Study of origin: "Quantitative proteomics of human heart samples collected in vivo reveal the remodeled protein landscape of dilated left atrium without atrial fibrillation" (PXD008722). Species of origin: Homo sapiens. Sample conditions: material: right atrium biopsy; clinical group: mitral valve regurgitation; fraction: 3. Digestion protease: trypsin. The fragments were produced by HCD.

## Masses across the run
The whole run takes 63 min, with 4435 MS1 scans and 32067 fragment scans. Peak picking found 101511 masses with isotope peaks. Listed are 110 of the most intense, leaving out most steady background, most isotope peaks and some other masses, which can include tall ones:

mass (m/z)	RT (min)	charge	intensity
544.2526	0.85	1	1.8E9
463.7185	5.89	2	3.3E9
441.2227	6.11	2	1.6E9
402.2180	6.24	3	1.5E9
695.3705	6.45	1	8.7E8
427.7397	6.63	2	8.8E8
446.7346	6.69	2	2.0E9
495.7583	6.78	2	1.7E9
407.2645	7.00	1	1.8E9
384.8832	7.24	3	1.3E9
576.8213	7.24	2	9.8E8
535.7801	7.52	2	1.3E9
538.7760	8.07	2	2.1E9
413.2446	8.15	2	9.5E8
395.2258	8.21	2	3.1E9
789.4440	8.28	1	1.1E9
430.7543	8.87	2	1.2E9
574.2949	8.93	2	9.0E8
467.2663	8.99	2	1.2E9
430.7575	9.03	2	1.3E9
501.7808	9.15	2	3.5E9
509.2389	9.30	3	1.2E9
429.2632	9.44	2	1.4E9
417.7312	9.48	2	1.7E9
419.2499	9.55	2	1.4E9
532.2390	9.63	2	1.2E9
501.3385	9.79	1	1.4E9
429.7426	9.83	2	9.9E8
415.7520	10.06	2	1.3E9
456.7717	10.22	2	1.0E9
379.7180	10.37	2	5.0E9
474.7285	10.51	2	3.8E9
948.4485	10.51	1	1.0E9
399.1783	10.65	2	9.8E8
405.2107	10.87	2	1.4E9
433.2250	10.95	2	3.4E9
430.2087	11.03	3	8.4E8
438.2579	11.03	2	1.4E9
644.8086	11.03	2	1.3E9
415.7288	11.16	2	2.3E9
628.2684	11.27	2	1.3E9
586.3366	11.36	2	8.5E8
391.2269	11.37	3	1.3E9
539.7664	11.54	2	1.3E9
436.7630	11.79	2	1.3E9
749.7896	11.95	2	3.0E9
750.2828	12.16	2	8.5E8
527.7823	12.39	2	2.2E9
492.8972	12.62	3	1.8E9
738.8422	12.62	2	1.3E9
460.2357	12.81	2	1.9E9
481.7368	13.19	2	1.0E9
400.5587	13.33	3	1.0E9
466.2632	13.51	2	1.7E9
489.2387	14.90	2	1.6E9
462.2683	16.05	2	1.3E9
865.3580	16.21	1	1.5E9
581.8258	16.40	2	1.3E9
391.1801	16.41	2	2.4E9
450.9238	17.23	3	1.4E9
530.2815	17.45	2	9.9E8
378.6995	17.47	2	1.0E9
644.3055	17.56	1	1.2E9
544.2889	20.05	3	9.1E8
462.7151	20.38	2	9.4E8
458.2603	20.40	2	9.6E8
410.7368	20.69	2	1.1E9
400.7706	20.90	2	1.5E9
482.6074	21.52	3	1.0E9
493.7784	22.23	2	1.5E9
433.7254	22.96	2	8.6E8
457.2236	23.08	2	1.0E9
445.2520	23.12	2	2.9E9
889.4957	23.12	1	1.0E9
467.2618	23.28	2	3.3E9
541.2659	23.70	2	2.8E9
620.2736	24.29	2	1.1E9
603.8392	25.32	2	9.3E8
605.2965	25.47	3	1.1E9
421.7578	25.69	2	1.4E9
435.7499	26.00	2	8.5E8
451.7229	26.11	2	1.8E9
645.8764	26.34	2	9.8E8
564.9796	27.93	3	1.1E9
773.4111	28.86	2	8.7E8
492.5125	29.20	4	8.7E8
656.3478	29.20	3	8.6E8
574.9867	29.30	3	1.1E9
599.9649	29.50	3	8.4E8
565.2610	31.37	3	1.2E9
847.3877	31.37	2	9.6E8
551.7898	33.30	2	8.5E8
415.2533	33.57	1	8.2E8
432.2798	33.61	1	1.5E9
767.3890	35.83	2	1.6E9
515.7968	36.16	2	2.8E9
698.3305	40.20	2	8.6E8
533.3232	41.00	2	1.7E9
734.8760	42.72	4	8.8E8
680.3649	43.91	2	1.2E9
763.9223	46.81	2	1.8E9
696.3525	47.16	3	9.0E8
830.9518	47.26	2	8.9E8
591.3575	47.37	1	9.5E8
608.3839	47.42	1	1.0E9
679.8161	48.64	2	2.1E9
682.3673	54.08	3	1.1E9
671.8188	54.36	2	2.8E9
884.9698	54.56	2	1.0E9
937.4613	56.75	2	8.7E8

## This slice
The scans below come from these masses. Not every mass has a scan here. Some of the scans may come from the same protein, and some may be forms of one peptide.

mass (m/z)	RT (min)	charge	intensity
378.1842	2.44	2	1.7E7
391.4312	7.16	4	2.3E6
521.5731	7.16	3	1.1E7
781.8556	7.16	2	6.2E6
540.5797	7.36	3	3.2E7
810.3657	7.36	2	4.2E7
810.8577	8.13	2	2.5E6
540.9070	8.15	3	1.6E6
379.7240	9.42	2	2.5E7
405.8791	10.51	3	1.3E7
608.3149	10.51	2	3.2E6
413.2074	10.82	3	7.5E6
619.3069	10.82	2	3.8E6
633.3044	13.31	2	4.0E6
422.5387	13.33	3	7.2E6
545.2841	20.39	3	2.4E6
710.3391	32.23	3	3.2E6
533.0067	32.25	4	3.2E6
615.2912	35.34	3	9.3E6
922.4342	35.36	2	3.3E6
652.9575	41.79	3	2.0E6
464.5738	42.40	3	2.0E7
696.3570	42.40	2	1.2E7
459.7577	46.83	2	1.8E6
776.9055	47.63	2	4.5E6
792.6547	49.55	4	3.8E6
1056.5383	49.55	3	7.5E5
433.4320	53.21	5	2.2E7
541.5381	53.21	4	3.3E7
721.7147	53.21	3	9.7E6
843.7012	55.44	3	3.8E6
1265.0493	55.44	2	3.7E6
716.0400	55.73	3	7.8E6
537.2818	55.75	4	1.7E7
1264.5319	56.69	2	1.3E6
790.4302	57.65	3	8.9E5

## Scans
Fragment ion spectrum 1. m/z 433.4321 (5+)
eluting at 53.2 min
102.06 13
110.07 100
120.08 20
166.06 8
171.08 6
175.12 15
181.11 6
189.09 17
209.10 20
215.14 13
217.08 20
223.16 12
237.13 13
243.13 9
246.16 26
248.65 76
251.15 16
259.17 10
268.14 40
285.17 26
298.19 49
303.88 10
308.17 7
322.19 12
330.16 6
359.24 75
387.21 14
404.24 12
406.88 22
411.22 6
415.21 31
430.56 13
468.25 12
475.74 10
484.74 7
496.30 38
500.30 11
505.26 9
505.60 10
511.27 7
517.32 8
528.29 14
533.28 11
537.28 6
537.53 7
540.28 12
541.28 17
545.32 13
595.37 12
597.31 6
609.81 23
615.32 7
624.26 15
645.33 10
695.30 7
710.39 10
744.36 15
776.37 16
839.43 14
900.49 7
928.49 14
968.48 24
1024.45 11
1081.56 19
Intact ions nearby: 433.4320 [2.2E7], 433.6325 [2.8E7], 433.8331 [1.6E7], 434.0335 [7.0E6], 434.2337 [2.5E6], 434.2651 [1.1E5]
Sequences that fit:
- QRFLSELAHLEEDVHLAR: very strong
Fragment ions: imm(H) (110.07) | y4^2 (248.65) | y3 (359.24) | y5^2 (298.19) | b2-NH3 (268.14) | y4 (496.30) | b3-NH3 (415.21) | y2 (246.16) | b2 (285.17) | y8 (968.48) | y10^2 (609.81) | y10^3 (406.88) | internal SE (217.08) | internal AH (209.10) | imm(F) (120.08) | y9 (1081.56) | y9^2 (541.28) | internal SE-CO (189.09) | b13-NH3^2 (776.37) | internal HL (251.15) | y1 (175.12) | b6-NH3 (744.36) | b8-NH3 (928.49) | y7 (839.43) | b4-NH3 (528.29) | y11^3 (430.56) | imm(E) (102.06) | internal EL-CO (215.14) | b4 (545.32) | internal VH (237.13) | y5 (595.37) | internal HL-CO (223.16) | internal LAH (322.19) | y14^3 (540.28) | y12^3 (468.25) | a3 (404.24) | b9-NH3^2 (533.28) | y6 (710.39) | y11^2 (645.33) | y8-H2O^2 (475.74) | internal EL (243.13) | a4 (517.32) | y8^2 (484.74) | b5-NH3^2 (308.17) | b5-NH3 (615.32) | y13^3 (511.27) | internal AH-CO (181.11) | internal LSE (330.16) | y7-H2O^2 (411.22)

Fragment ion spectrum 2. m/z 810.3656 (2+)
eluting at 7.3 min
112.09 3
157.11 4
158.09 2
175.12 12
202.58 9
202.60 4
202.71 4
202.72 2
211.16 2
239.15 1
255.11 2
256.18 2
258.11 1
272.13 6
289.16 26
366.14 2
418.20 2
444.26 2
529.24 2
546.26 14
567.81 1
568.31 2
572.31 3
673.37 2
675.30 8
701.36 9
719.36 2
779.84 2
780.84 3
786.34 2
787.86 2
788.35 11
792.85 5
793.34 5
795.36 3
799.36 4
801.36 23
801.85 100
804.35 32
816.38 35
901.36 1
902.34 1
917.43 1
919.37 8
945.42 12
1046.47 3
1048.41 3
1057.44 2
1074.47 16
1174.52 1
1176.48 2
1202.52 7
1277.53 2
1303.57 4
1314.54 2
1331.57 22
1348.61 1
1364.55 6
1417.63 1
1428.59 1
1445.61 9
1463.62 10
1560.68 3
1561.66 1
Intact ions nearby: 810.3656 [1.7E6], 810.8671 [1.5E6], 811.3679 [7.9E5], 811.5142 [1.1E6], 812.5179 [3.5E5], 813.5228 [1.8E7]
Sequences that fit:
- RVSTQEDEEQENR: very strong
Fragment ions: prec-NH3^2 (801.85) | b7 (816.38) | y6 (804.35) | y2 (289.16) | prec-H2O^2 (801.36) | b11 (1331.57) | b9 (1074.47) | y4 (546.26) | y1 (175.12) | b8 (945.42) | y12 (1463.62) | b6 (701.36) | b12 (1445.61) | y5 (675.30) | y7 (919.37) | b10 (1202.52) | y2-NH3 (272.13) | y11 (1364.55) | b7-NH3 (799.36) | a11 (1303.57) | y1-H2O (157.11) | imm(R-NH3) (112.09) | b5 (572.31) | a9 (1046.47) | y8 (1048.41) | y1-NH3 (158.09) | b11-NH3 (1314.54) | b2 (256.18) | y9 (1176.48) | b4 (444.26) | y6-H2O (786.34) | y10 (1277.53) | b9-NH3 (1057.44) | a6 (673.37) | y4-NH3 (529.24) | y3 (418.20) | a8 (917.43) | y7-NH3 (902.34) | y7-H2O (901.36) | internal QE (258.11) | b12-NH3 (1428.59) | b2-NH3 (239.15)

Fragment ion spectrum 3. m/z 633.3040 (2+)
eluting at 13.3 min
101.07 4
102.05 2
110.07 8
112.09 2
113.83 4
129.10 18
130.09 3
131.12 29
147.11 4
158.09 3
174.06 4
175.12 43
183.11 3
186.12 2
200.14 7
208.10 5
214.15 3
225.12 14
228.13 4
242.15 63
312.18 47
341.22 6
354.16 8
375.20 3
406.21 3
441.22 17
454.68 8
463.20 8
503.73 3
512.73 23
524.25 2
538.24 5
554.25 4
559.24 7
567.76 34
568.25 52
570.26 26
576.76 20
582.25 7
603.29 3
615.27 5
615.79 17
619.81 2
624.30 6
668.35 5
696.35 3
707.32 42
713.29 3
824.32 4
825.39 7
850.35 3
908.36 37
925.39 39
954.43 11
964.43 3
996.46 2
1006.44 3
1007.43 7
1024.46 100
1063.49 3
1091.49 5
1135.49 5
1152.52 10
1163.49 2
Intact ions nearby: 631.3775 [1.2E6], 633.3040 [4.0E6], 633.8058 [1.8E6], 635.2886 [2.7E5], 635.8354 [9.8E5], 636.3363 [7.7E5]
Sequences that fit:
- IQVW(diox)HEEHR: strong
Fragment ions: y7 (1024.46) | b2 (242.15) | y8-NH3^2 (568.25) | y2 (312.18) | y1 (175.12) | y5 (707.32) | y6 (925.39) | y6-NH3 (908.36) | y8-H2O^2 (567.76) | y4 (570.26) | y7^2 (512.73) | y8^2 (576.76) | y3 (441.22) | b2-NH3 (225.12) | b7 (954.43) | y8 (1152.52) | y5^2 (354.16) | y6-NH3^2 (454.68) | y6^2 (463.20) | imm(H) (110.07) | b6 (825.39) | y7-NH3 (1007.43) | internal QV-CO (200.14) | b3 (341.22) | prec-H2O^2 (624.30) | a5 (668.35) | b8 (1091.49) | y8-NH3 (1135.49) | internal QV (228.13) | imm(Q) (101.07) | y7-H2O^2 (503.73) | y7-H2O (1006.44) | b5 (696.35) | y1-NH3 (158.09) | a8 (1063.49) | a2 (214.15) | imm(E) (102.05) | imm(R-NH3) (112.09)

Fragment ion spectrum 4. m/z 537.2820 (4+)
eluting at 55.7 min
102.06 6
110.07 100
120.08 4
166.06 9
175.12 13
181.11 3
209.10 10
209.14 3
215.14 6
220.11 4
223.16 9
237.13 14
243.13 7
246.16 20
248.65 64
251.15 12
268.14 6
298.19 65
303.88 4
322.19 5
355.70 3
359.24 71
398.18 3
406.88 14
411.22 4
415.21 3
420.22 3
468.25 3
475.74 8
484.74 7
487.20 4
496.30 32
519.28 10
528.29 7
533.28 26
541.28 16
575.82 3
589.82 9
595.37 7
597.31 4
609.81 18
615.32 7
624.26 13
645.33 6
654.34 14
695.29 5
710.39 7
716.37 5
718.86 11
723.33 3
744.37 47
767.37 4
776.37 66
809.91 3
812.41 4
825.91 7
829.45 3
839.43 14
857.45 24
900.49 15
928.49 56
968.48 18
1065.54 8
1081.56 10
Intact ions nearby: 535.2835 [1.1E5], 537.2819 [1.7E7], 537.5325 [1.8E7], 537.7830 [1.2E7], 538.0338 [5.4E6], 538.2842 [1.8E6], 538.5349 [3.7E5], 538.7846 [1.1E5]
Against scan 1, this peptide measures about 17.03 Da lighter. Recurring here: that scan's y8, y8^2, y9, y9^2, y10^2, y10^3, y11^2 and y12^3. Moved by the same mass: that scan's b2 to 268.14, b4 to 528.29.
Sequences that fit:
- (pyro)-QRFLSELAHLEEDVHLAR: very strong
Fragment ions: imm(H) (110.07) | y3 (359.24) | b13^2 (776.37) | y5^2 (298.19) | y4^2 (248.65) | b8 (928.49) | b6 (744.37) | y4 (496.30) | b9^2 (533.28) | b7 (857.45) | y2 (246.16) | y10^2 (609.81) | y8 (968.48) | y9^2 (541.28) | a8 (900.49) | b11^2 (654.34) | y10^3 (406.88) | internal VH (237.13) | y7 (839.43) | y1 (175.12) | internal HL (251.15) | b12^2 (718.86) | y9 (1081.56) | internal AH (209.10) | internal HL-CO (223.16) | b10^2 (589.82) | b9 (1065.54) | y8-H2O^2 (475.74) | y5 (595.37) | y8^2 (484.74) | b5 (615.32) | b14^2 (825.91) | internal EL (243.13) | b4 (528.29) | y6 (710.39) | imm(E) (102.06) | y11^2 (645.33) | b2 (268.14) | internal EL-CO (215.14) | a6 (716.37) | internal LAH (322.19) | b13-H2O^2 (767.37) | b5-H2O (597.31) | internal LEED (487.20) | imm(F) (120.08) | y7-H2O^2 (411.22) | a7 (829.45) | y14^2 (809.91) | b3-NH3 (398.18) | internal VH-CO (209.14) | internal AH-CO (181.11) | y12^3 (468.25) | b3 (415.21) | y6^2 (355.70) | y7^2 (420.22)

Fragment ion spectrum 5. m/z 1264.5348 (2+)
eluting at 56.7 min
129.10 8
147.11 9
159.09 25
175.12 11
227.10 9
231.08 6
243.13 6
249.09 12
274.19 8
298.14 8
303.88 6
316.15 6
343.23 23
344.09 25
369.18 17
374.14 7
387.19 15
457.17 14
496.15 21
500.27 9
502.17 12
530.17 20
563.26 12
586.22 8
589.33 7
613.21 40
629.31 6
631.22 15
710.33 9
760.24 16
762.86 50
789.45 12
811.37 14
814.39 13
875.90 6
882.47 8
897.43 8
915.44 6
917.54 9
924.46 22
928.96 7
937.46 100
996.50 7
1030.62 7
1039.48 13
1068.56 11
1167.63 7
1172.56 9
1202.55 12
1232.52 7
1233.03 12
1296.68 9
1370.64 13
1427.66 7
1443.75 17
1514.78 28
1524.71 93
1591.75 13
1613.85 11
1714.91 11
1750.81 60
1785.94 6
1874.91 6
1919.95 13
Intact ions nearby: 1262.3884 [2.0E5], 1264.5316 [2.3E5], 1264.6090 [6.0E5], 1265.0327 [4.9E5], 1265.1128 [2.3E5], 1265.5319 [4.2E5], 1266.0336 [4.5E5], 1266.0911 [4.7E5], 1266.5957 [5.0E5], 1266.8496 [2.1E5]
Sequences that fit:
- C(pyrocam)EAWTM(ox)PEPGPAYDLTFC(cam)EVR: moderate
Fragment ions: y13 (1524.71) | y15 (1750.81) | y13^2 (762.86) | b5-H2O (613.21) | imm(W) (159.09) | b3 (344.09) | y7 (924.46) | b4 (530.17) | b6-H2O (760.24) | b5 (631.22) | y6 (811.37) | y11 (1370.64) | y8 (1039.48) | a4 (502.17) | y9 (1202.55) | internal TM(ox) (249.09) | y4 (563.26) | y1 (175.12) | y5 (710.33) | internal PE (227.10) | y2 (274.19) | y12 (1427.66) | internal M(ox)PE (374.14) | y15^2 (875.90) | internal TM(ox)-H2O (231.08)

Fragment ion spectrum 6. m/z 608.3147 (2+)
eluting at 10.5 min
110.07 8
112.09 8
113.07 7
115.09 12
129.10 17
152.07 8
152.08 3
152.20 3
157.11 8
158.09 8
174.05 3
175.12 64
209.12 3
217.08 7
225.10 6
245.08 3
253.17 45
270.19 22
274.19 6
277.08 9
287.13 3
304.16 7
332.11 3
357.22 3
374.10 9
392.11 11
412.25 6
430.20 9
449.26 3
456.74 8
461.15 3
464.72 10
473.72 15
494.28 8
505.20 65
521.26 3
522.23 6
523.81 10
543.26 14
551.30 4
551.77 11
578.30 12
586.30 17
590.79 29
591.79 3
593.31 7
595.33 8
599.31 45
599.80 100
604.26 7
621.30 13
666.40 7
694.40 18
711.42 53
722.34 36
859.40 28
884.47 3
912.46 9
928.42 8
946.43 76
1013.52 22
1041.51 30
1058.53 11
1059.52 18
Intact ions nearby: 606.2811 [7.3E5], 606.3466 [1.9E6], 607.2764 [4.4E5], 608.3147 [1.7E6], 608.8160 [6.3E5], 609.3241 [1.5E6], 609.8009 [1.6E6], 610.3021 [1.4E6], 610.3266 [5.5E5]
Sequences that fit:
- LRSHTVW(diox)ER: strong
Fragment ions: prec-NH3^2 (599.80) | y7 (946.43) | y3-NH3 (505.20) | y1 (175.12) | b2-NH3 (253.17) | prec-H2O^2 (599.31) | y5 (722.34) | b8 (1041.51) | y6 (859.40) | a8 (1013.52) | b2 (270.19) | b6 (694.40) | y7^2 (473.72) | y8-NH3^2 (543.26) | y4 (621.30) | b5-NH3 (578.30) | y8^2 (551.77) | y7-H2O^2 (464.72) | b7 (912.46) | y6^2 (430.20) | imm(H) (110.07) | y1-NH3 (158.09) | b5 (595.33) | y7-H2O (928.42) | b4 (494.28) | imm(R-NH3) (112.09) | y1-H2O (157.11) | b7^2 (456.74) | a6 (666.40) | y4-NH3 (604.26) | y2 (304.16) | y3 (522.23) | internal SH (225.10) | b3 (357.22) | b8^2 (521.26) | a7 (884.47) | y2-NH3 (287.13)

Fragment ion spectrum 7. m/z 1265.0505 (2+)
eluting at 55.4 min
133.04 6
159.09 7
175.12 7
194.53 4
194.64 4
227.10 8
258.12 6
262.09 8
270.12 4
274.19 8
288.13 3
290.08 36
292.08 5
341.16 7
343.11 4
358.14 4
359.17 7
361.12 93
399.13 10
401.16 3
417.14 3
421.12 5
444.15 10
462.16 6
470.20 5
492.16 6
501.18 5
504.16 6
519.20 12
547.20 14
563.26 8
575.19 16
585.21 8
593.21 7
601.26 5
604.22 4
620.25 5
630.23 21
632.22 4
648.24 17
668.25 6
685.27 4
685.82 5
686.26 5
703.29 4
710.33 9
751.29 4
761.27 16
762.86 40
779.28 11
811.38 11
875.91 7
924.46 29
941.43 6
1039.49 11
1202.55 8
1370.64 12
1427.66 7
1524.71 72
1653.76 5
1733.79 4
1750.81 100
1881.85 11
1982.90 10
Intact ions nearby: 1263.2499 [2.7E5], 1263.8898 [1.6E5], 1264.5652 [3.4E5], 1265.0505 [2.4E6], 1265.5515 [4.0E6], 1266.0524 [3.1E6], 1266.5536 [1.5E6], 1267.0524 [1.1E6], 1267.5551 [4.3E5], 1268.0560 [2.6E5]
Sequences that fit:
- C(cam)EAWTMPEPGPAYDLTFC(cam)EVR: very strong
Fragment ions: y15 (1750.81) | b3 (361.12) | y13 (1524.71) | y13^2 (762.86) | b2 (290.08) | y7 (924.46) | b5-H2O (630.23) | b5 (648.24) | b6-H2O (761.27) | b4 (547.20) | a4 (519.20) | y11 (1370.64) | y16 (1881.85) | b6 (779.28) | y6 (811.38) | y8 (1039.49) | y17 (1982.90) | y5 (710.33) | y9 (1202.55) | y4 (563.26) | internal PE (227.10) | y2 (274.19) | a2 (262.09) | imm(W) (159.09) | internal AWT (359.17) | y1 (175.12) | y15^2 (875.91) | internal AWT-H2O (341.16) | y12 (1427.66) | y16^2 (941.43) | a1 (133.04) | internal AW (258.12) | internal PGPAYD (601.26) | a5 (620.25) | y11^2 (685.82) | y14 (1653.76) | internal WT-H2O (270.12) | internal MPE (358.14) | a6 (751.29) | y15-NH3 (1733.79) | b3-H2O (343.11) | internal WT (288.13)

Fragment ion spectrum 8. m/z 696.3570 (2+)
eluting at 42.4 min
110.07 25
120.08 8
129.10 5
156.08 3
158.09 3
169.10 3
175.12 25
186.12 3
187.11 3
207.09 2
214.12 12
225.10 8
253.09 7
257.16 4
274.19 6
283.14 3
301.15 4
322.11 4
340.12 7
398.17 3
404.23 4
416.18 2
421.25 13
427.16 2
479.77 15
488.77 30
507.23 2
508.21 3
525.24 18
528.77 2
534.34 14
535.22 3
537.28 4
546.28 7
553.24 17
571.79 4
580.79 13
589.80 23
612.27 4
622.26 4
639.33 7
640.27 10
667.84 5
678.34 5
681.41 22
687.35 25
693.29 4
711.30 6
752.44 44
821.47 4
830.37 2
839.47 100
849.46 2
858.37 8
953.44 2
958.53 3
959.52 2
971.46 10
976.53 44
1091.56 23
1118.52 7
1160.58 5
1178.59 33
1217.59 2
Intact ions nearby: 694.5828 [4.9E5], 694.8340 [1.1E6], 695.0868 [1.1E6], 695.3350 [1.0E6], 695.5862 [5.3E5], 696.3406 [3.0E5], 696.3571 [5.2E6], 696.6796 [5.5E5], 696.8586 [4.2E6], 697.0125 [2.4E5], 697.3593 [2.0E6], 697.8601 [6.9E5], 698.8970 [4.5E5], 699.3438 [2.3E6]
Sequences that fit:
- GGVSDHSAFLFVR: very strong
Fragment ions: y7 (839.47) | y8 (976.53) | y6 (752.44) | y10 (1178.59) | y8^2 (488.77) | imm(H) (110.07) | prec-H2O^2 (687.35) | y1 (175.12) | y9 (1091.56) | y10^2 (589.80) | y5 (681.41) | a6 (525.24) | b6 (553.24) | y8-H2O^2 (479.77) | y4 (534.34) | y3 (421.25) | y10-H2O^2 (580.79) | b3 (214.12) | b10 (971.46) | b7 (640.27) | internal HS (225.10) | b9 (858.37) | imm(F) (120.08) | b11 (1118.52) | internal SDH (340.12) | internal DH (253.09) | y11^2 (639.33) | y9^2 (546.28) | b8 (711.30) | y2 (274.19) | y12^2 (667.84) | y10-H2O (1160.58) | b4 (301.15) | y9-H2O^2 (537.28) | y2-NH3 (257.16) | y7-H2O (821.47) | a7 (612.27) | internal SDH-H2O (322.11) | b7-H2O (622.26) | b8-H2O (693.29) | y3-NH3 (404.23) | b4-H2O (283.14) | a3 (186.12) | internal VS (187.11) | y8-H2O (958.53) | b6-H2O (535.22) | b5-H2O (398.17) | y1-NH3 (158.09) | internal VS-H2O (169.10) | internal HS-H2O (207.09) | y8-NH3 (959.52) | b5 (416.18) | b12 (1217.59) | internal SDHS (427.16) | a9 (830.37) | b10-H2O (953.44)

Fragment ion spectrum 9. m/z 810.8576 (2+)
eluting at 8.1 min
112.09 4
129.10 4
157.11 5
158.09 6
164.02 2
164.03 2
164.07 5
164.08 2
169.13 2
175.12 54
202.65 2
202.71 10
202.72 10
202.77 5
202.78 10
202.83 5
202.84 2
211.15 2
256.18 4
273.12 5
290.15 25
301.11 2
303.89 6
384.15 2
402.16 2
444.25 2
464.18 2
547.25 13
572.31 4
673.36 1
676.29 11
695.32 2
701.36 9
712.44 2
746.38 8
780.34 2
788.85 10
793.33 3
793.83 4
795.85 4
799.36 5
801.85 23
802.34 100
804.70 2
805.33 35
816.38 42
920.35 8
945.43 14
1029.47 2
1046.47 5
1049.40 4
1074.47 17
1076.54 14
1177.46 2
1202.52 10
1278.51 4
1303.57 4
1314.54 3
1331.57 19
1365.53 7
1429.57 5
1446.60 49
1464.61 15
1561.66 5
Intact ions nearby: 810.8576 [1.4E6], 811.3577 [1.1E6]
Against scan 2, the neutral mass is about 0.98 Da heavier. Shared peaks include that scan's b5, b6, b7, b8, b9, b10, b11 and y1. Moved by the same mass: scan 2's b12 to 1446.60, y2 to 290.15, y4 to 547.25, y5 to 676.29, y6 to 805.33.
Sequences that fit:
- RVSTQEDEEQEN(deam)R: very strong
Fragment ions: prec-NH3^2 (802.34) | y1 (175.12) | b12 (1446.60) | b7 (816.38) | y6 (805.33) | y2 (290.15) | prec-H2O^2 (801.85) | b11 (1331.57) | b9 (1074.47) | y12 (1464.61) | b8 (945.43) | y4 (547.25) | y5 (676.29) | b10 (1202.52) | b6 (701.36) | y7 (920.35) | y11 (1365.53) | y1-NH3 (158.09) | b7-NH3 (799.36) | b12-NH3 (1429.57) | a9 (1046.47) | y2-NH3 (273.12) | y1-H2O (157.11) | imm(R-NH3) (112.09) | y10 (1278.51) | y8 (1049.40) | b5 (572.31) | a11 (1303.57) | b2 (256.18) | b11-NH3 (1314.54) | b4 (444.25) | y9 (1177.46) | y3-NH3 (402.16) | a6 (673.36)

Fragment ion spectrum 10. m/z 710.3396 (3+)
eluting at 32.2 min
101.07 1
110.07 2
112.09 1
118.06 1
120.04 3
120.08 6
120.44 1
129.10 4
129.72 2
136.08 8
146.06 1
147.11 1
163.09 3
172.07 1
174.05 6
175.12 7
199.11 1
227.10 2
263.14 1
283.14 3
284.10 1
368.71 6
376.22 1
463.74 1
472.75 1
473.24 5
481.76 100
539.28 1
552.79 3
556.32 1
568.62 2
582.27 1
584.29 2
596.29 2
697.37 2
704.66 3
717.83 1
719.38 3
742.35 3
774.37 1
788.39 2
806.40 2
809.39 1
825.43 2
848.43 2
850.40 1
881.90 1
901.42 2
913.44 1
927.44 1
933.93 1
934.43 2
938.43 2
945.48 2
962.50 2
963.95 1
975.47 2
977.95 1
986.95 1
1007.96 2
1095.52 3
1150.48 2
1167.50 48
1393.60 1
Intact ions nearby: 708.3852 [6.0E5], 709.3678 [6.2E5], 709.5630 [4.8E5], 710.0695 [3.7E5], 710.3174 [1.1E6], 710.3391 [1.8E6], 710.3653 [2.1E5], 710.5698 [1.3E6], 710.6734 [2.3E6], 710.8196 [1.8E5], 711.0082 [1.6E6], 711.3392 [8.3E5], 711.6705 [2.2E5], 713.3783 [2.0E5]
Sequences that fit:
- YFDRINENDPEYIRER: very strong
Fragment ions: y7^2 (481.76) | b9 (1167.50) | imm(Y) (136.08) | y1 (175.12) | y5^2 (368.71) | imm(F) (120.08) | y7-NH3^2 (473.24) | prec-NH3^3 (704.66) | y5-NH3 (719.38) | a2 (283.14) | b7 (938.43) | internal PE (227.10) | y7-NH3 (945.48) | y13^3 (568.62) | y6-NH3 (848.43) | b9-NH3 (1150.48) | internal PEYIRE (788.39) | y14-NH3^2 (901.42) | y7 (962.50) | y9^2 (596.29) | y12^2 (774.37) | b15^2 (977.95) | b4 (582.27) | imm(R-NH3) (112.09) | y7-H2O^2 (472.75) | y11^2 (717.83) | b6 (809.39) | internal PE-CO (199.11) | b11 (1393.60) | y4-NH3 (556.32)

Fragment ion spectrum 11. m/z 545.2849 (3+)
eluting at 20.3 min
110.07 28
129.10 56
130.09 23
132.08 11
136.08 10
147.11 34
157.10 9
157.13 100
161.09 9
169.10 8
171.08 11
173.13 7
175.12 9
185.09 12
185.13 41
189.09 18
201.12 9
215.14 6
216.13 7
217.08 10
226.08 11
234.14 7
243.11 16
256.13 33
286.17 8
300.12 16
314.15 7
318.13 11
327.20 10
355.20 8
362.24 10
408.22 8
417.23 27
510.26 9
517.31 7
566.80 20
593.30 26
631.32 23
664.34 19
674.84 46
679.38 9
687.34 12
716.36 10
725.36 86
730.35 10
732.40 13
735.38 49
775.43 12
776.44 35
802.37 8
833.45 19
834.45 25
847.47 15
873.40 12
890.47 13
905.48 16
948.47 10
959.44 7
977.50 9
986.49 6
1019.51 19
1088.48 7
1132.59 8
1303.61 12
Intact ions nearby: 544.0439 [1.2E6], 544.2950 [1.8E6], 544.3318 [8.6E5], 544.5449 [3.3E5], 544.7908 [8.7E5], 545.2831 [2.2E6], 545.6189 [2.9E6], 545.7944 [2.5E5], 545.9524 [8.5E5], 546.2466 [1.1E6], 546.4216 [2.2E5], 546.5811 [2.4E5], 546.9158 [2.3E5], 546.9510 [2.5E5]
Sequences that fit:
- ALTSELAN(deam)ARDESKK: very strong
Fragment ions: a2 (157.13) | y13^2 (725.36) | y1-H2O (129.10) | y12^2 (674.84) | b2 (185.13) | y1 (147.11) | y7^2 (417.23) | y1-NH3 (130.09) | y11^2 (631.32) | y10^2 (566.80) | y7 (833.45) | y9 (1019.51) | internal TS (189.09) | internal TSE-H2O (300.12) | internal TSE (318.13) | internal TS-H2O (171.08) | internal SE (217.08) | y13-H2O^2 (716.36) | y8 (948.47) | y3 (362.24) | internal TS-CO (161.09) | y9^2 (510.26) | y10 (1132.59) | b3 (286.17) | b4-H2O (355.20) | y7-H2O^2 (408.22) | internal SK (216.13) | internal LT (215.14)

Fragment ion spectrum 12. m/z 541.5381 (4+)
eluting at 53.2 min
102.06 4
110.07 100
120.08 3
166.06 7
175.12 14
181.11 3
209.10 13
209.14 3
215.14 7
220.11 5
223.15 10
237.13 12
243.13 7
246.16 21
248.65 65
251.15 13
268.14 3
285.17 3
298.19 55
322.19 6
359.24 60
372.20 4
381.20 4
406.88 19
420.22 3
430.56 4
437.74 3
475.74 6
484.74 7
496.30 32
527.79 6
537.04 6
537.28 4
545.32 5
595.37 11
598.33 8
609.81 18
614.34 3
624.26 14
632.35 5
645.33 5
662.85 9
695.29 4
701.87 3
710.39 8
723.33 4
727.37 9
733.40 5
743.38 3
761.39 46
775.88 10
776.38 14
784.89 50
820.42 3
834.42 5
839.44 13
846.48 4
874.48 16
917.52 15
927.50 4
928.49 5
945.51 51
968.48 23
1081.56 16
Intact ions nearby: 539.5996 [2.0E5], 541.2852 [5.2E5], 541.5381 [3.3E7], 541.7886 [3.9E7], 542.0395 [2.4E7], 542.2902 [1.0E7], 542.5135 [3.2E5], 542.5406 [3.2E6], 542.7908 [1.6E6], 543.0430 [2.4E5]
Same neutral mass as scan 1, at another charge and at about the same time. The peaks in common include scan 1's y7, y8, y8^2, y9, y10^2, y10^3, y11^2 and y11^3.
Sequences that fit:
- QRFLSELAHLEEDVHLAR: very strong
Fragment ions: imm(H) (110.07) | y4^2 (248.65) | y3 (359.24) | y5^2 (298.19) | b8 (945.51) | b13^2 (784.89) | b6 (761.39) | y4 (496.30) | y8 (968.48) | y2 (246.16) | y10^3 (406.88) | y10^2 (609.81) | b7 (874.48) | y9 (1081.56) | a8 (917.52) | b13-NH3^2 (776.38) | y1 (175.12) | internal HL (251.15) | y7 (839.44) | internal AH (209.10) | internal VH (237.13) | y5 (595.37) | internal HL-CO (223.15) | b13-H2O^2 (775.88) | b12^2 (727.37) | b11^2 (662.85) | y6 (710.39) | b10^2 (598.33) | internal EL (243.13) | y8^2 (484.74) | internal EL-CO (215.14) | internal LAH (322.19) | y8-H2O^2 (475.74) | prec-H2O^4 (537.04) | y11^2 (645.33) | b14^2 (834.42) | b4 (545.32) | a6 (733.40) | b5 (632.35) | b8-NH3 (928.49) | y11^3 (430.56) | imm(E) (102.06) | b6^2 (381.20) | prec-NH3^4 (537.28) | b6-H2O^2 (372.20) | b8-H2O (927.50) | a7 (846.48) | b5-H2O (614.34) | internal AH-CO (181.11) | internal VH-CO (209.14) | b2 (285.17) | b2-NH3 (268.14) | b6-H2O (743.38) | b7^2 (437.74) | y12^2 (701.87) | y7^2 (420.22) | imm(F) (120.08)

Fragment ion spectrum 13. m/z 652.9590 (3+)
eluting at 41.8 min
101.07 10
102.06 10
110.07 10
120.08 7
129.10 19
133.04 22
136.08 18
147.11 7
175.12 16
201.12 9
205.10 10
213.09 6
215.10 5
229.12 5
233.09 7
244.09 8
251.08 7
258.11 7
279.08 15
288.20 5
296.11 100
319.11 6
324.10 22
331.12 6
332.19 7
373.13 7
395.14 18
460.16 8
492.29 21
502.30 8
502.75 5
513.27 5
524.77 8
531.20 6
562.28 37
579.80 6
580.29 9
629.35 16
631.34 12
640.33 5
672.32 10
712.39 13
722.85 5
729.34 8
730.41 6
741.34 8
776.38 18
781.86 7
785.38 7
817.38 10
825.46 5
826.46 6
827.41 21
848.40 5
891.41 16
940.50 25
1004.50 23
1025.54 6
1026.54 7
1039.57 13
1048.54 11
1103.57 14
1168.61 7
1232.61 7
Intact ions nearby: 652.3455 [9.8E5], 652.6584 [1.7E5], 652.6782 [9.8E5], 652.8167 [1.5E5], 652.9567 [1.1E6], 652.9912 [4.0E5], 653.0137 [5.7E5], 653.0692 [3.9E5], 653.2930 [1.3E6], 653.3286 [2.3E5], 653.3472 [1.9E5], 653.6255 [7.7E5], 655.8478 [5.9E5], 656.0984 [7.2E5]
Sequences that fit:
- C(cam)YASDQEVLDM(ox)HGFLR: very strong
Fragment ions: a2 (296.11) | y8-CH4SO (940.50) | y8 (1004.50) | b2 (324.10) | a1 (133.04) | y7-CH4SO (827.41) | y4 (492.29) | imm(Y) (136.08) | y6 (776.38) | b3 (395.14) | y5 (629.35) | y1 (175.12) | y7 (891.41) | y9 (1103.57) | y9-CH4SO (1039.57) | y6-CH4SO (712.39) | y14^2 (817.38) | imm(H) (110.07) | internal GF (205.10) | imm(E) (102.06) | y11-NH3^2 (672.32) | imm(Q) (101.07) | internal EV-CO (201.12) | y12-H2O^2 (729.34) | internal SDQE (460.16) | internal DQ (244.09) | y10 (1232.61) | y14-CH4SO^2 (785.38) | internal DQE (373.13) | y10-CH4SO (1168.61) | y13^2 (781.86) | imm(F) (120.08) | internal QE (258.11) | internal SDQ (331.12) | y8^2 (502.75) | internal EV (229.12) | y2 (288.20)
Probable second peptide in the scan: LAQRLQDAEEAVEAVNAK, charge 3, m/z 652.34; its peaks: y1 (147.11) | y3 (332.19) | y5 (502.30) | y6 (631.34) | y7 (730.41) | b7 (825.46) | b9 (1025.54)

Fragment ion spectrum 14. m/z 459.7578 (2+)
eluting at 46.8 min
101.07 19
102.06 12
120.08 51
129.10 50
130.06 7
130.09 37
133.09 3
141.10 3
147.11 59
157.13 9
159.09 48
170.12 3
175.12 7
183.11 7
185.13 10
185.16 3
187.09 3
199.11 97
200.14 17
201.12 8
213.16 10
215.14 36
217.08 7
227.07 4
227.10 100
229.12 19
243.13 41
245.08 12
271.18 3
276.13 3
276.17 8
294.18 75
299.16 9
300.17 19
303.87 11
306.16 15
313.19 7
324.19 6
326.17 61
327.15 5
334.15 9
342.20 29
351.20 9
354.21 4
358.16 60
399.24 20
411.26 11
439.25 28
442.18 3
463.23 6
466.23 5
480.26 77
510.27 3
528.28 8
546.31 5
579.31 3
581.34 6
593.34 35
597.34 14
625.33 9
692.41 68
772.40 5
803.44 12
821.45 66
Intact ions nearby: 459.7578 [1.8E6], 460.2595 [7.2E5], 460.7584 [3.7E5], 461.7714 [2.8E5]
Sequences that fit:
- PEVIWFK: very strong
Fragment ions: b2 (227.10) | a2 (199.11) | y3 (480.26) | y2 (294.18) | y5 (692.41) | y6 (821.45) | b3 (326.17) | y1 (147.11) | imm(F) (120.08) | y1-H2O (129.10) | imm(W) (159.09) | y1-NH3 (130.09) | y4 (593.34) | internal EVI (342.20) | b4 (439.25) | internal VIW (399.24) | internal IW (300.17) | internal EV (229.12) | internal WF-CO (306.16) | a5 (597.34) | imm(E) (102.06) | y6-H2O (803.44) | a4 (411.26) | internal VI (213.16) | internal WF (334.15) | b5 (625.33) | internal EVIW (528.28) | y2-H2O (276.17) | internal EV-CO (201.12) | y3-NH3 (463.23) | internal EVI-H2O (324.19) | internal VIWF (546.31) | b6 (772.40) | internal VI-CO (185.16)

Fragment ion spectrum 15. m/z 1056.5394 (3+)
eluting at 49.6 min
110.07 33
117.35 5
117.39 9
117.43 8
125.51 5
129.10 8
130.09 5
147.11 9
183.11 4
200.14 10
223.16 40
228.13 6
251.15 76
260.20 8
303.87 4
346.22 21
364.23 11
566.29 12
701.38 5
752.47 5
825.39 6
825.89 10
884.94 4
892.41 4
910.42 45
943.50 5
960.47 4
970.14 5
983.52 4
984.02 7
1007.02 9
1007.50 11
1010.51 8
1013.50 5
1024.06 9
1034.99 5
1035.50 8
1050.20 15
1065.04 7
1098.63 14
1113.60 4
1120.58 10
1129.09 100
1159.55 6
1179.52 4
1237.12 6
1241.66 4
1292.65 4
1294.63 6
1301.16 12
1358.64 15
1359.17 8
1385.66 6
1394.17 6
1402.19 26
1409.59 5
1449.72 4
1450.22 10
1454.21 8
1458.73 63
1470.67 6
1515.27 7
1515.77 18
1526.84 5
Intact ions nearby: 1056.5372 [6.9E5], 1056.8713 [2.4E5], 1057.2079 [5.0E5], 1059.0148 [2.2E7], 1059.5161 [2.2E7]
Sequences that fit:
- HLLSDQTDPFNRSPLTMDQIRPNTELK with an M+1 precursor: strong
Fragment ions: y19^2 (1129.09) | b2 (251.15) | y25^2 (1458.73) | b8 (910.42) | a2 (223.16) | imm(H) (110.07) | y24^2 (1402.19) | b3-H2O (346.22) | y26^2 M+1 (1515.77) | prec-H2O^3 (1050.20) | y9 (1098.63) | b5 (566.29) | y22^2 (1301.16) | b3 (364.23) | y25-NH3^2 (1450.22) | y19-NH3^2 (1120.58) | y1 (147.11) | y1-H2O (129.10) | y2 (260.20) | b18^2 M+1 (1035.50) | b25^2 (1454.21) | y26^3 (1010.51) | y26^2 (1515.27) | y21^2 (1237.12) | b18^2 (1034.99) | y1-NH3 (130.09) | y6 (701.38) | y25-H2O^2 (1449.72) | b8-H2O (892.41) | y22-NH3^2 (1292.65)

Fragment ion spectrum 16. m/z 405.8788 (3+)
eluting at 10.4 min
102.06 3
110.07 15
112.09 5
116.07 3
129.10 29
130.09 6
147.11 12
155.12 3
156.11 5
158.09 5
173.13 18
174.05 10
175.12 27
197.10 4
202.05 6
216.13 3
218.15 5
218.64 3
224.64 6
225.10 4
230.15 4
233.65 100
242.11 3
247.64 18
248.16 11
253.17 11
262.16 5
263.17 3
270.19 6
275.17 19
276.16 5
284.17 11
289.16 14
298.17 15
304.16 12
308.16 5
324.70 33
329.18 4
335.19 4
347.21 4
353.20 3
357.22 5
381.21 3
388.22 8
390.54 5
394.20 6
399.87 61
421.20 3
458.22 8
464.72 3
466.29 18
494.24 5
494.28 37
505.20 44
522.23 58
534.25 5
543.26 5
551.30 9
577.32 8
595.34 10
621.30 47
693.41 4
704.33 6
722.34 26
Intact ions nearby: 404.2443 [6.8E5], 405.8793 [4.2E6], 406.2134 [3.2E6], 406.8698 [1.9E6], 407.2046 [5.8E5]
Same neutral mass as scan 6, at another charge and at about the same time. Shared peaks include that scan's b2, b3, b4, y1, y2, y3, y4 and y5.
Sequences that fit:
- LRSHTVW(diox)ER: strong
Fragment ions: prec-H2O^3 (399.87) | y3 (522.23) | y4 (621.30) | y3-NH3 (505.20) | b4 (494.28) | y1 (175.12) | y5 (722.34) | b4^2 (247.64) | a4 (466.29) | b5^2 (298.17) | imm(H) (110.07) | b5-H2O^2 (289.16) | y2 (304.16) | b2-NH3 (253.17) | b5-H2O (577.32) | y5-H2O (704.33) | b2 (270.19) | y1-NH3 (158.09) | imm(R-NH3) (112.09) | b3 (357.22) | y8-NH3^2 (543.26) | internal SH-CO (197.10) | internal SH (225.10) | imm(E) (102.06) | y6-H2O^2 (421.20) | y7-H2O^2 (464.72)

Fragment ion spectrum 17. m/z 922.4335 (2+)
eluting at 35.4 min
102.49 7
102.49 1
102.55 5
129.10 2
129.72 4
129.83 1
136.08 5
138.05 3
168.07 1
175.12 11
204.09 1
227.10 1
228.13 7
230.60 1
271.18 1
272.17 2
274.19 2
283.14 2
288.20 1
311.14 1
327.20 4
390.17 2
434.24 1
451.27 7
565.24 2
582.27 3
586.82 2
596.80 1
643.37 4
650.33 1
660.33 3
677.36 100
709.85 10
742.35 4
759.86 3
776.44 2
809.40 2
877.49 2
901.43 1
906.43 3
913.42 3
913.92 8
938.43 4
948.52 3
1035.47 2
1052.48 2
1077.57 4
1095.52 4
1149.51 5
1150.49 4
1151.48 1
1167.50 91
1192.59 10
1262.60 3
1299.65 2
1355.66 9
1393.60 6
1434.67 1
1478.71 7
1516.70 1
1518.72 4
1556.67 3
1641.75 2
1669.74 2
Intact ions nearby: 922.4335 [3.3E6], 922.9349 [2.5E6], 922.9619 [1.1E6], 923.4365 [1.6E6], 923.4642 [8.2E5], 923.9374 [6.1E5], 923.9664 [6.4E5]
Relative to scan 10, this peptide measures about 285.14 Da lighter. The peaks in common include scan 10's b4, b6, b7, b9, b11 and y1. Shifted by that mass: that scan's y7 to 677.36 (y5 here).
Sequences that fit:
- YFDRINENDPEYIR: very strong
Fragment ions: y5 (677.36) | b9 (1167.50) | y1 (175.12) | y11^2 (709.85) | prec-NH3^2 (913.92) | internal IN (228.13) | y3 (451.27) | b11 (1393.60) | y9 (1149.51) | imm(Y) (136.08) | b9-NH3 (1150.49) | b7 (938.43) | y10 (1262.60) | y7 (906.43) | y5-NH3 (660.33) | b4 (582.27) | prec-H2O^2 (913.42) | b12 (1556.67) | b4-NH3 (565.24) | b6 (809.40) | b13 (1669.74) | a2 (283.14) | a13 (1641.75) | internal PEY (390.17) | y8 (1035.47) | b8 (1052.48) | y2-NH3 (271.18) | y2 (288.20) | y12-NH3 (1516.70) | y3-NH3 (434.24) | b2 (311.14) | internal PE (227.10)

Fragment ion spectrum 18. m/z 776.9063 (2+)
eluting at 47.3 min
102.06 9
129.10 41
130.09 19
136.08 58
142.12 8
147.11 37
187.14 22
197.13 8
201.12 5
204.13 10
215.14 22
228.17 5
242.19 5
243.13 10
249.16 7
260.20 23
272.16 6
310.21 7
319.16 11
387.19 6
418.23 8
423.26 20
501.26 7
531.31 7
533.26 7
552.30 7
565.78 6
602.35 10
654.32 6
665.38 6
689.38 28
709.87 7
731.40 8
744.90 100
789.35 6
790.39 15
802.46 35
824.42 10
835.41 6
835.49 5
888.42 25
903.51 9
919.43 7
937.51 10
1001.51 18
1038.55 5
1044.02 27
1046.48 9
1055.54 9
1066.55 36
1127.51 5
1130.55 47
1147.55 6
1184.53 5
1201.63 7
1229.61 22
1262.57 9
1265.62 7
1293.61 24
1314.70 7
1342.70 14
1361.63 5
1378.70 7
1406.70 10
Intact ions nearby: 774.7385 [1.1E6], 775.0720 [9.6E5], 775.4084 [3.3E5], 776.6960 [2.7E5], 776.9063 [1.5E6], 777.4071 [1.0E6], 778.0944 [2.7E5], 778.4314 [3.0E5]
Sequences that fit:
- GM(ox)LREDAVLEYLK: very strong
Fragment ions: prec-CH4SO^2 (744.90) | imm(Y) (136.08) | b10 (1130.55) | y1-H2O (129.10) | y1 (147.11) | b10-CH4SO (1066.55) | b8 (888.42) | b11 (1293.61) | y2 (260.20) | b11-CH4SO (1229.61) | y3 (423.26) | y1-NH3 (130.09) | b9 (1001.51) | b12-CH4SO (1342.70) | b9-CH4SO (937.51) | b8-CH4SO (824.42) | b12 (1406.70) | imm(E) (102.06) | b9^2 (501.26) | y4 (552.30) | a11 (1265.62) | a12 (1378.70) | b6-CH4SO (654.32) | b10^2 (565.78) | y5 (665.38) | b7 (789.35) | y7 (835.49) | y2-H2O (242.19)

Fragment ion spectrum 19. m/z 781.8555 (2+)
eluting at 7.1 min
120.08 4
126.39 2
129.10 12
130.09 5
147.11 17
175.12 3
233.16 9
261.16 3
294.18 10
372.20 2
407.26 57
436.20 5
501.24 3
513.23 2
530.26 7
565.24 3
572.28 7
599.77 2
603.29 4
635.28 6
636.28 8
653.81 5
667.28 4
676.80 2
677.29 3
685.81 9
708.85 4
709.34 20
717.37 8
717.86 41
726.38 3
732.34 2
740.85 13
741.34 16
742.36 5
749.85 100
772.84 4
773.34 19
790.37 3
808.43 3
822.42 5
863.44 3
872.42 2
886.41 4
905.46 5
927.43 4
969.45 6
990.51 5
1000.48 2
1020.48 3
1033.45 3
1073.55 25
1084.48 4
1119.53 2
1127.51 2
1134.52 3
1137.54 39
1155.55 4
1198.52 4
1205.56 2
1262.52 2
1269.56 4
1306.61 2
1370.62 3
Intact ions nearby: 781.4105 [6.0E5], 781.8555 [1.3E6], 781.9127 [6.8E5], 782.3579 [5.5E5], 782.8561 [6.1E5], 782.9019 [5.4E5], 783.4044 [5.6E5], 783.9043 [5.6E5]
Sequences that fit:
- KTANDM(ox)IHAENM(ox)R: strong
Fragment ions: prec-CH4SO^2 (749.85) | y6-CH4SO (709.34) | y6 (773.34) | y5 (636.28) | y5-CH4SO (572.28) | b5 (530.26) | y8-CH4SO (969.45) | y11-CH4SO^2 (635.28) | y7-CH4SO (822.42) | y3 (436.20) | y11^2 (667.28) | y10-CH4SO (1198.52) | y11-CH4SO (1269.56) | y9-CH4SO (1084.48) | y7 (886.41) | b8 (927.43) | y4-CH4SO (501.24) | b8-CH4SO (863.44) | y8 (1033.45) | y4 (565.24) | y1 (175.12) | b6 (677.29) | y12-CH4SO (1370.62) | b7 (790.37) | b7-CH4SO (726.38) | y3-CH4SO (372.20) | b10 (1127.51) | y10 (1262.52) | b5-NH3 (513.23)

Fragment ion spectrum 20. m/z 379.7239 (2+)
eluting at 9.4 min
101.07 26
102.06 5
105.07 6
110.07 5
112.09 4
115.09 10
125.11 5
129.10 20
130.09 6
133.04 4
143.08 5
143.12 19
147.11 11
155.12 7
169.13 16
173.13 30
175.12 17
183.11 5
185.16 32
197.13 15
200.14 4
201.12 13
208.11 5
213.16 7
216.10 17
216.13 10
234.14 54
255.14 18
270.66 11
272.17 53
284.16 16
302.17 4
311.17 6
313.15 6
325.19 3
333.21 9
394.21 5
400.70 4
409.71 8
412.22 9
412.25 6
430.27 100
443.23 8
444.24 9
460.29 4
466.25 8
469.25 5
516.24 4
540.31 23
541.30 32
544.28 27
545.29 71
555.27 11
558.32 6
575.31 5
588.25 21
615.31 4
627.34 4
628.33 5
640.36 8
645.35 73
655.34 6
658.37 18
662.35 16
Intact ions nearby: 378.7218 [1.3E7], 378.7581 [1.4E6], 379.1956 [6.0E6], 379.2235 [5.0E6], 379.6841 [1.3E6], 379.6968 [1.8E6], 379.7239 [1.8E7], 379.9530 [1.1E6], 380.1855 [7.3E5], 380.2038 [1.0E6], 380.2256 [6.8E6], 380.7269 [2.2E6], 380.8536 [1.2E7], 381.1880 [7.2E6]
Sequences that fit:
- LSQPVSK: very strong
Fragment ions: y4 (430.27) | y6 (645.35) | y2 (234.14) | y5-NH3 (541.30) | a2 (173.13) | imm(Q) (101.07) | y5-H2O (540.31) | y1-H2O (129.10) | internal SQ (216.10) | internal PVS (284.16) | internal PV-CO (169.13) | internal PV (197.13) | b2 (201.12) | y5-H2O^2 (270.66) | y1 (147.11) | y2-H2O (216.13) | y3 (333.21) | internal SQPV (412.22) | b3-H2O (311.17) | y5 (558.32) | internal SQP (313.15) | y1-NH3 (130.09) | y4-H2O (412.25) | y6-NH3 (628.33) | b2-H2O (183.11) | y6-H2O (627.34) | internal QPV (325.19)

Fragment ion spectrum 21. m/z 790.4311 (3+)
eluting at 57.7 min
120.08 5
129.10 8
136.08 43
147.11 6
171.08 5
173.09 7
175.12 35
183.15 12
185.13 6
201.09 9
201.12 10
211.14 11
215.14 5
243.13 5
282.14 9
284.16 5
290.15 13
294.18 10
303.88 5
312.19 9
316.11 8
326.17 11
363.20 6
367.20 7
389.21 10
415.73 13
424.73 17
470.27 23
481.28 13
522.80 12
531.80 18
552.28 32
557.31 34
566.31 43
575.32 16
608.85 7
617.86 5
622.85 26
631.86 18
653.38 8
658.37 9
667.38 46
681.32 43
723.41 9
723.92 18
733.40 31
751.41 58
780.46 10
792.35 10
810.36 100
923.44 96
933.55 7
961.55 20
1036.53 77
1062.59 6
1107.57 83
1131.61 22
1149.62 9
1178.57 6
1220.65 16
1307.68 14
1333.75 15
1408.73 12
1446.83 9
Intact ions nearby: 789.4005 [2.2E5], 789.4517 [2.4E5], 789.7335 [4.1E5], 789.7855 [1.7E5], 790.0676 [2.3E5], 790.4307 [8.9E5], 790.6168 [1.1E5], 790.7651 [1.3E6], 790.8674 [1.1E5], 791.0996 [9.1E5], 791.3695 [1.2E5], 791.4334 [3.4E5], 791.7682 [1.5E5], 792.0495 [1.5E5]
Sequences that fit:
- LREAPPSPLTSLALLEEYVDR: very strong
Fragment ions: y6 (810.36) | y7 (923.44) | y9 (1107.57) | y8 (1036.53) | b7 (751.41) | b13^2 (667.38) | y5 (681.32) | imm(Y) (136.08) | b11-H2O^2 (566.31) | y1 (175.12) | y4 (552.28) | b7-H2O (733.40) | b12-H2O^2 (622.85) | b4 (470.27) | b11-H2O (1131.61) | b9 (961.55) | b14^2 (723.92) | b12^2 (631.86) | b10^2 (531.80) | b8^2 (424.73) | b11^2 (575.32) | y10 (1220.65) | b13 (1333.75) | y11 (1307.68) | y2 (290.15) | b8-H2O^2 (415.73) | b9^2 (481.28) | b10-H2O^2 (522.80) | internal PL-CO (183.15) | y12 (1408.73) | internal PL (211.14) | internal PLT-H2O (294.18) | y3 (389.21) | b15^2 (780.46) | internal SL (201.12) | y6-H2O (792.35) | internal PLT (312.19) | b11 (1149.62) | b13-H2O^2 (658.37) | internal PPS (282.14) | b14 (1446.83) | a7 (723.41) | internal EA (201.09) | a9 (933.55) | b7-H2O^2 (367.20) | internal EA-CO (173.09) | b10 (1062.59) | internal LA (185.13) | internal LT (215.14) | internal LE (243.13) | b5^2 (284.16)

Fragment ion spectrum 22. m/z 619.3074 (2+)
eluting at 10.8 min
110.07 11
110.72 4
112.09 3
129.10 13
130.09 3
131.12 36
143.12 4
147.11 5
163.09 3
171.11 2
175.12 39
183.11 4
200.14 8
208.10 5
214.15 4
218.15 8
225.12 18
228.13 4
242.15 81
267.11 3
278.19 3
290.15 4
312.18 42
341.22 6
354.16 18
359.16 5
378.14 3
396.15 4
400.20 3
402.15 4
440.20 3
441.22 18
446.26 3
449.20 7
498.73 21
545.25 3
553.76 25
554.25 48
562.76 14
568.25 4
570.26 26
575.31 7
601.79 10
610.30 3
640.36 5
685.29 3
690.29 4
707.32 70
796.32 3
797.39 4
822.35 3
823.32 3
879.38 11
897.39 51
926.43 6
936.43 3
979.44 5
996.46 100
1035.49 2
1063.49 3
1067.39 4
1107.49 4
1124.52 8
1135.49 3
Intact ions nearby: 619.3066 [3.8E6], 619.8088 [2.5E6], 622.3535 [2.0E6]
Relative to scan 3, this peptide measures about 27.99 Da lighter. The peaks in common include that scan's b2, b3, y1, y2, y3, y4, y5 and y5^2. Shifted by that mass, divided by the ion's charge: scan 3's b6 to 797.39, b7 to 926.43, b8 to 1063.49, y6 to 897.39, y6^2 to 449.20.
Sequences that fit:
- IQVW(kyn)HEEHR: strong
Fragment ions: y7 (996.46) | b2 (242.15) | y5 (707.32) | y6 (897.39) | y8-NH3^2 (554.25) | y2 (312.18) | y1 (175.12) | y4 (570.26) | y8-H2O^2 (553.76) | y7^2 (498.73) | y3 (441.22) | b2-NH3 (225.12) | y5^2 (354.16) | y8^2 (562.76) | imm(H) (110.07) | y6-H2O (879.38) | internal QV-CO (200.14) | y8 (1124.52) | y6^2 (449.20) | b3 (341.22) | b7 (926.43) | y7-NH3 (979.44) | internal QV (228.13) | y8-NH3 (1107.49) | b6 (797.39) | y5-NH3 (690.29) | a2 (214.15) | internal VW(kyn) (290.15) | internal HEE (396.15) | y6-H2O^2 (440.20) | imm(R-NH3) (112.09) | prec-H2O^2 (610.30) | b8 (1063.49) | internal HE (267.11) | internal HEE-H2O (378.14)

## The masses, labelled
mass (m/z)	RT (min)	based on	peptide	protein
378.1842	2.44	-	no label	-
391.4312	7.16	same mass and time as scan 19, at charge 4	KTANDM(ox)IHAENM(ox)R	MSN
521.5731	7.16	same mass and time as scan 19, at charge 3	KTANDM(ox)IHAENM(ox)R	MSN
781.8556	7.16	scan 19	KTANDM(ox)IHAENM(ox)R	MSN
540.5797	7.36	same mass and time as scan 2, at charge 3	RVSTQEDEEQENR	MYOM2
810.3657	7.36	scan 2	RVSTQEDEEQENR	MYOM2
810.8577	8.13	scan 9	RVSTQEDEEQEN(deam)R	MYOM2
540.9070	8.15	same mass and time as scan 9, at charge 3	RVSTQEDEEQEN(deam)R	MYOM2
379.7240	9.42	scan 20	LSQPVSK	SVIL
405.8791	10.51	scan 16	LRSHTVW(diox)ER	MYOM2
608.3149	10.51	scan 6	LRSHTVW(diox)ER	MYOM2
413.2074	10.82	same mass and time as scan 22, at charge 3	IQVW(kyn)HEEHR	MSN
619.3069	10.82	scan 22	IQVW(kyn)HEEHR	MSN
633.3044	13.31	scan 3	IQVW(diox)HEEHR	MSN
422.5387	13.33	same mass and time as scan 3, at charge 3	IQVW(diox)HEEHR	MSN
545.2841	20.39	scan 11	ALTSELAN(deam)ARDESKK	MSN
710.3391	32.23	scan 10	YFDRINENDPEYIRER	ADD3
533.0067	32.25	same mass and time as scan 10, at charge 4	YFDRINENDPEYIRER	ADD3
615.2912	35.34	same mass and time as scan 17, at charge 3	YFDRINENDPEYIR	ADD3
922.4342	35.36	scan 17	YFDRINENDPEYIR	ADD3
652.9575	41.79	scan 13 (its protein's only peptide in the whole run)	C(cam)YASDQEVLDM(ox)HGFLR	PML (rests on one peptide)
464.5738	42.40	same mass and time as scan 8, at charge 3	GGVSDHSAFLFVR	MYOM2
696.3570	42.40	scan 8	GGVSDHSAFLFVR	MYOM2
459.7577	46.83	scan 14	PEVIWFK	MYOM2
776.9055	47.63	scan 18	GM(ox)LREDAVLEYLK	MSN
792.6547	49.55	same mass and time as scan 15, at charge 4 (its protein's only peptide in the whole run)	HLLSDQTDPFNRSPLTMDQIRPNTELK with an M+1 precursor	UBE4A (rests on one peptide)
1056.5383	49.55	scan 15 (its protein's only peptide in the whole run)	HLLSDQTDPFNRSPLTMDQIRPNTELK with an M+1 precursor	UBE4A (rests on one peptide)
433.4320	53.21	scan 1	QRFLSELAHLEEDVHLAR	MYOM2
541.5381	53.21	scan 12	QRFLSELAHLEEDVHLAR	MYOM2
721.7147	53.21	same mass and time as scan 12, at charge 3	QRFLSELAHLEEDVHLAR	MYOM2
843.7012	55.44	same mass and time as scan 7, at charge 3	C(cam)EAWTMPEPGPAYDLTFC(cam)EVR	MYOM2
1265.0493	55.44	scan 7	C(cam)EAWTMPEPGPAYDLTFC(cam)EVR	MYOM2
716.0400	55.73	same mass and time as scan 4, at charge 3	(pyro)-QRFLSELAHLEEDVHLAR	MYOM2
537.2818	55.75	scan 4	(pyro)-QRFLSELAHLEEDVHLAR	MYOM2
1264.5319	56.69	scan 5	C(pyrocam)EAWTM(ox)PEPGPAYDLTFC(cam)EVR (uncertain)	MYOM2, if the peptide is right
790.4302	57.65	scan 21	LREAPPSPLTSLALLEEYVDR	EMILIN3

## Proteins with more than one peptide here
- Scans 1, 2, 4, 6, 7, 8, 9, 12, 14 and 16: 6 peptides of Myomesin-2 (MYOM2, P54296). These scans cover residues 74-86, 102-119, 160-168, 361-373, 805-825 and 1374-1380 of its 1465 residues. Scan 5 may belong here too.
- Scans 3, 11, 18, 19 and 22: 4 peptides of Moesin (MSN, P26038). These scans cover residues 172-193 and 524-550 of its 577 residues.
- Scans 10 and 17: 2 peptides of Gamma-adducin (ADD3, Q9UEY8). These scans cover residues 24-39 of its 706 residues.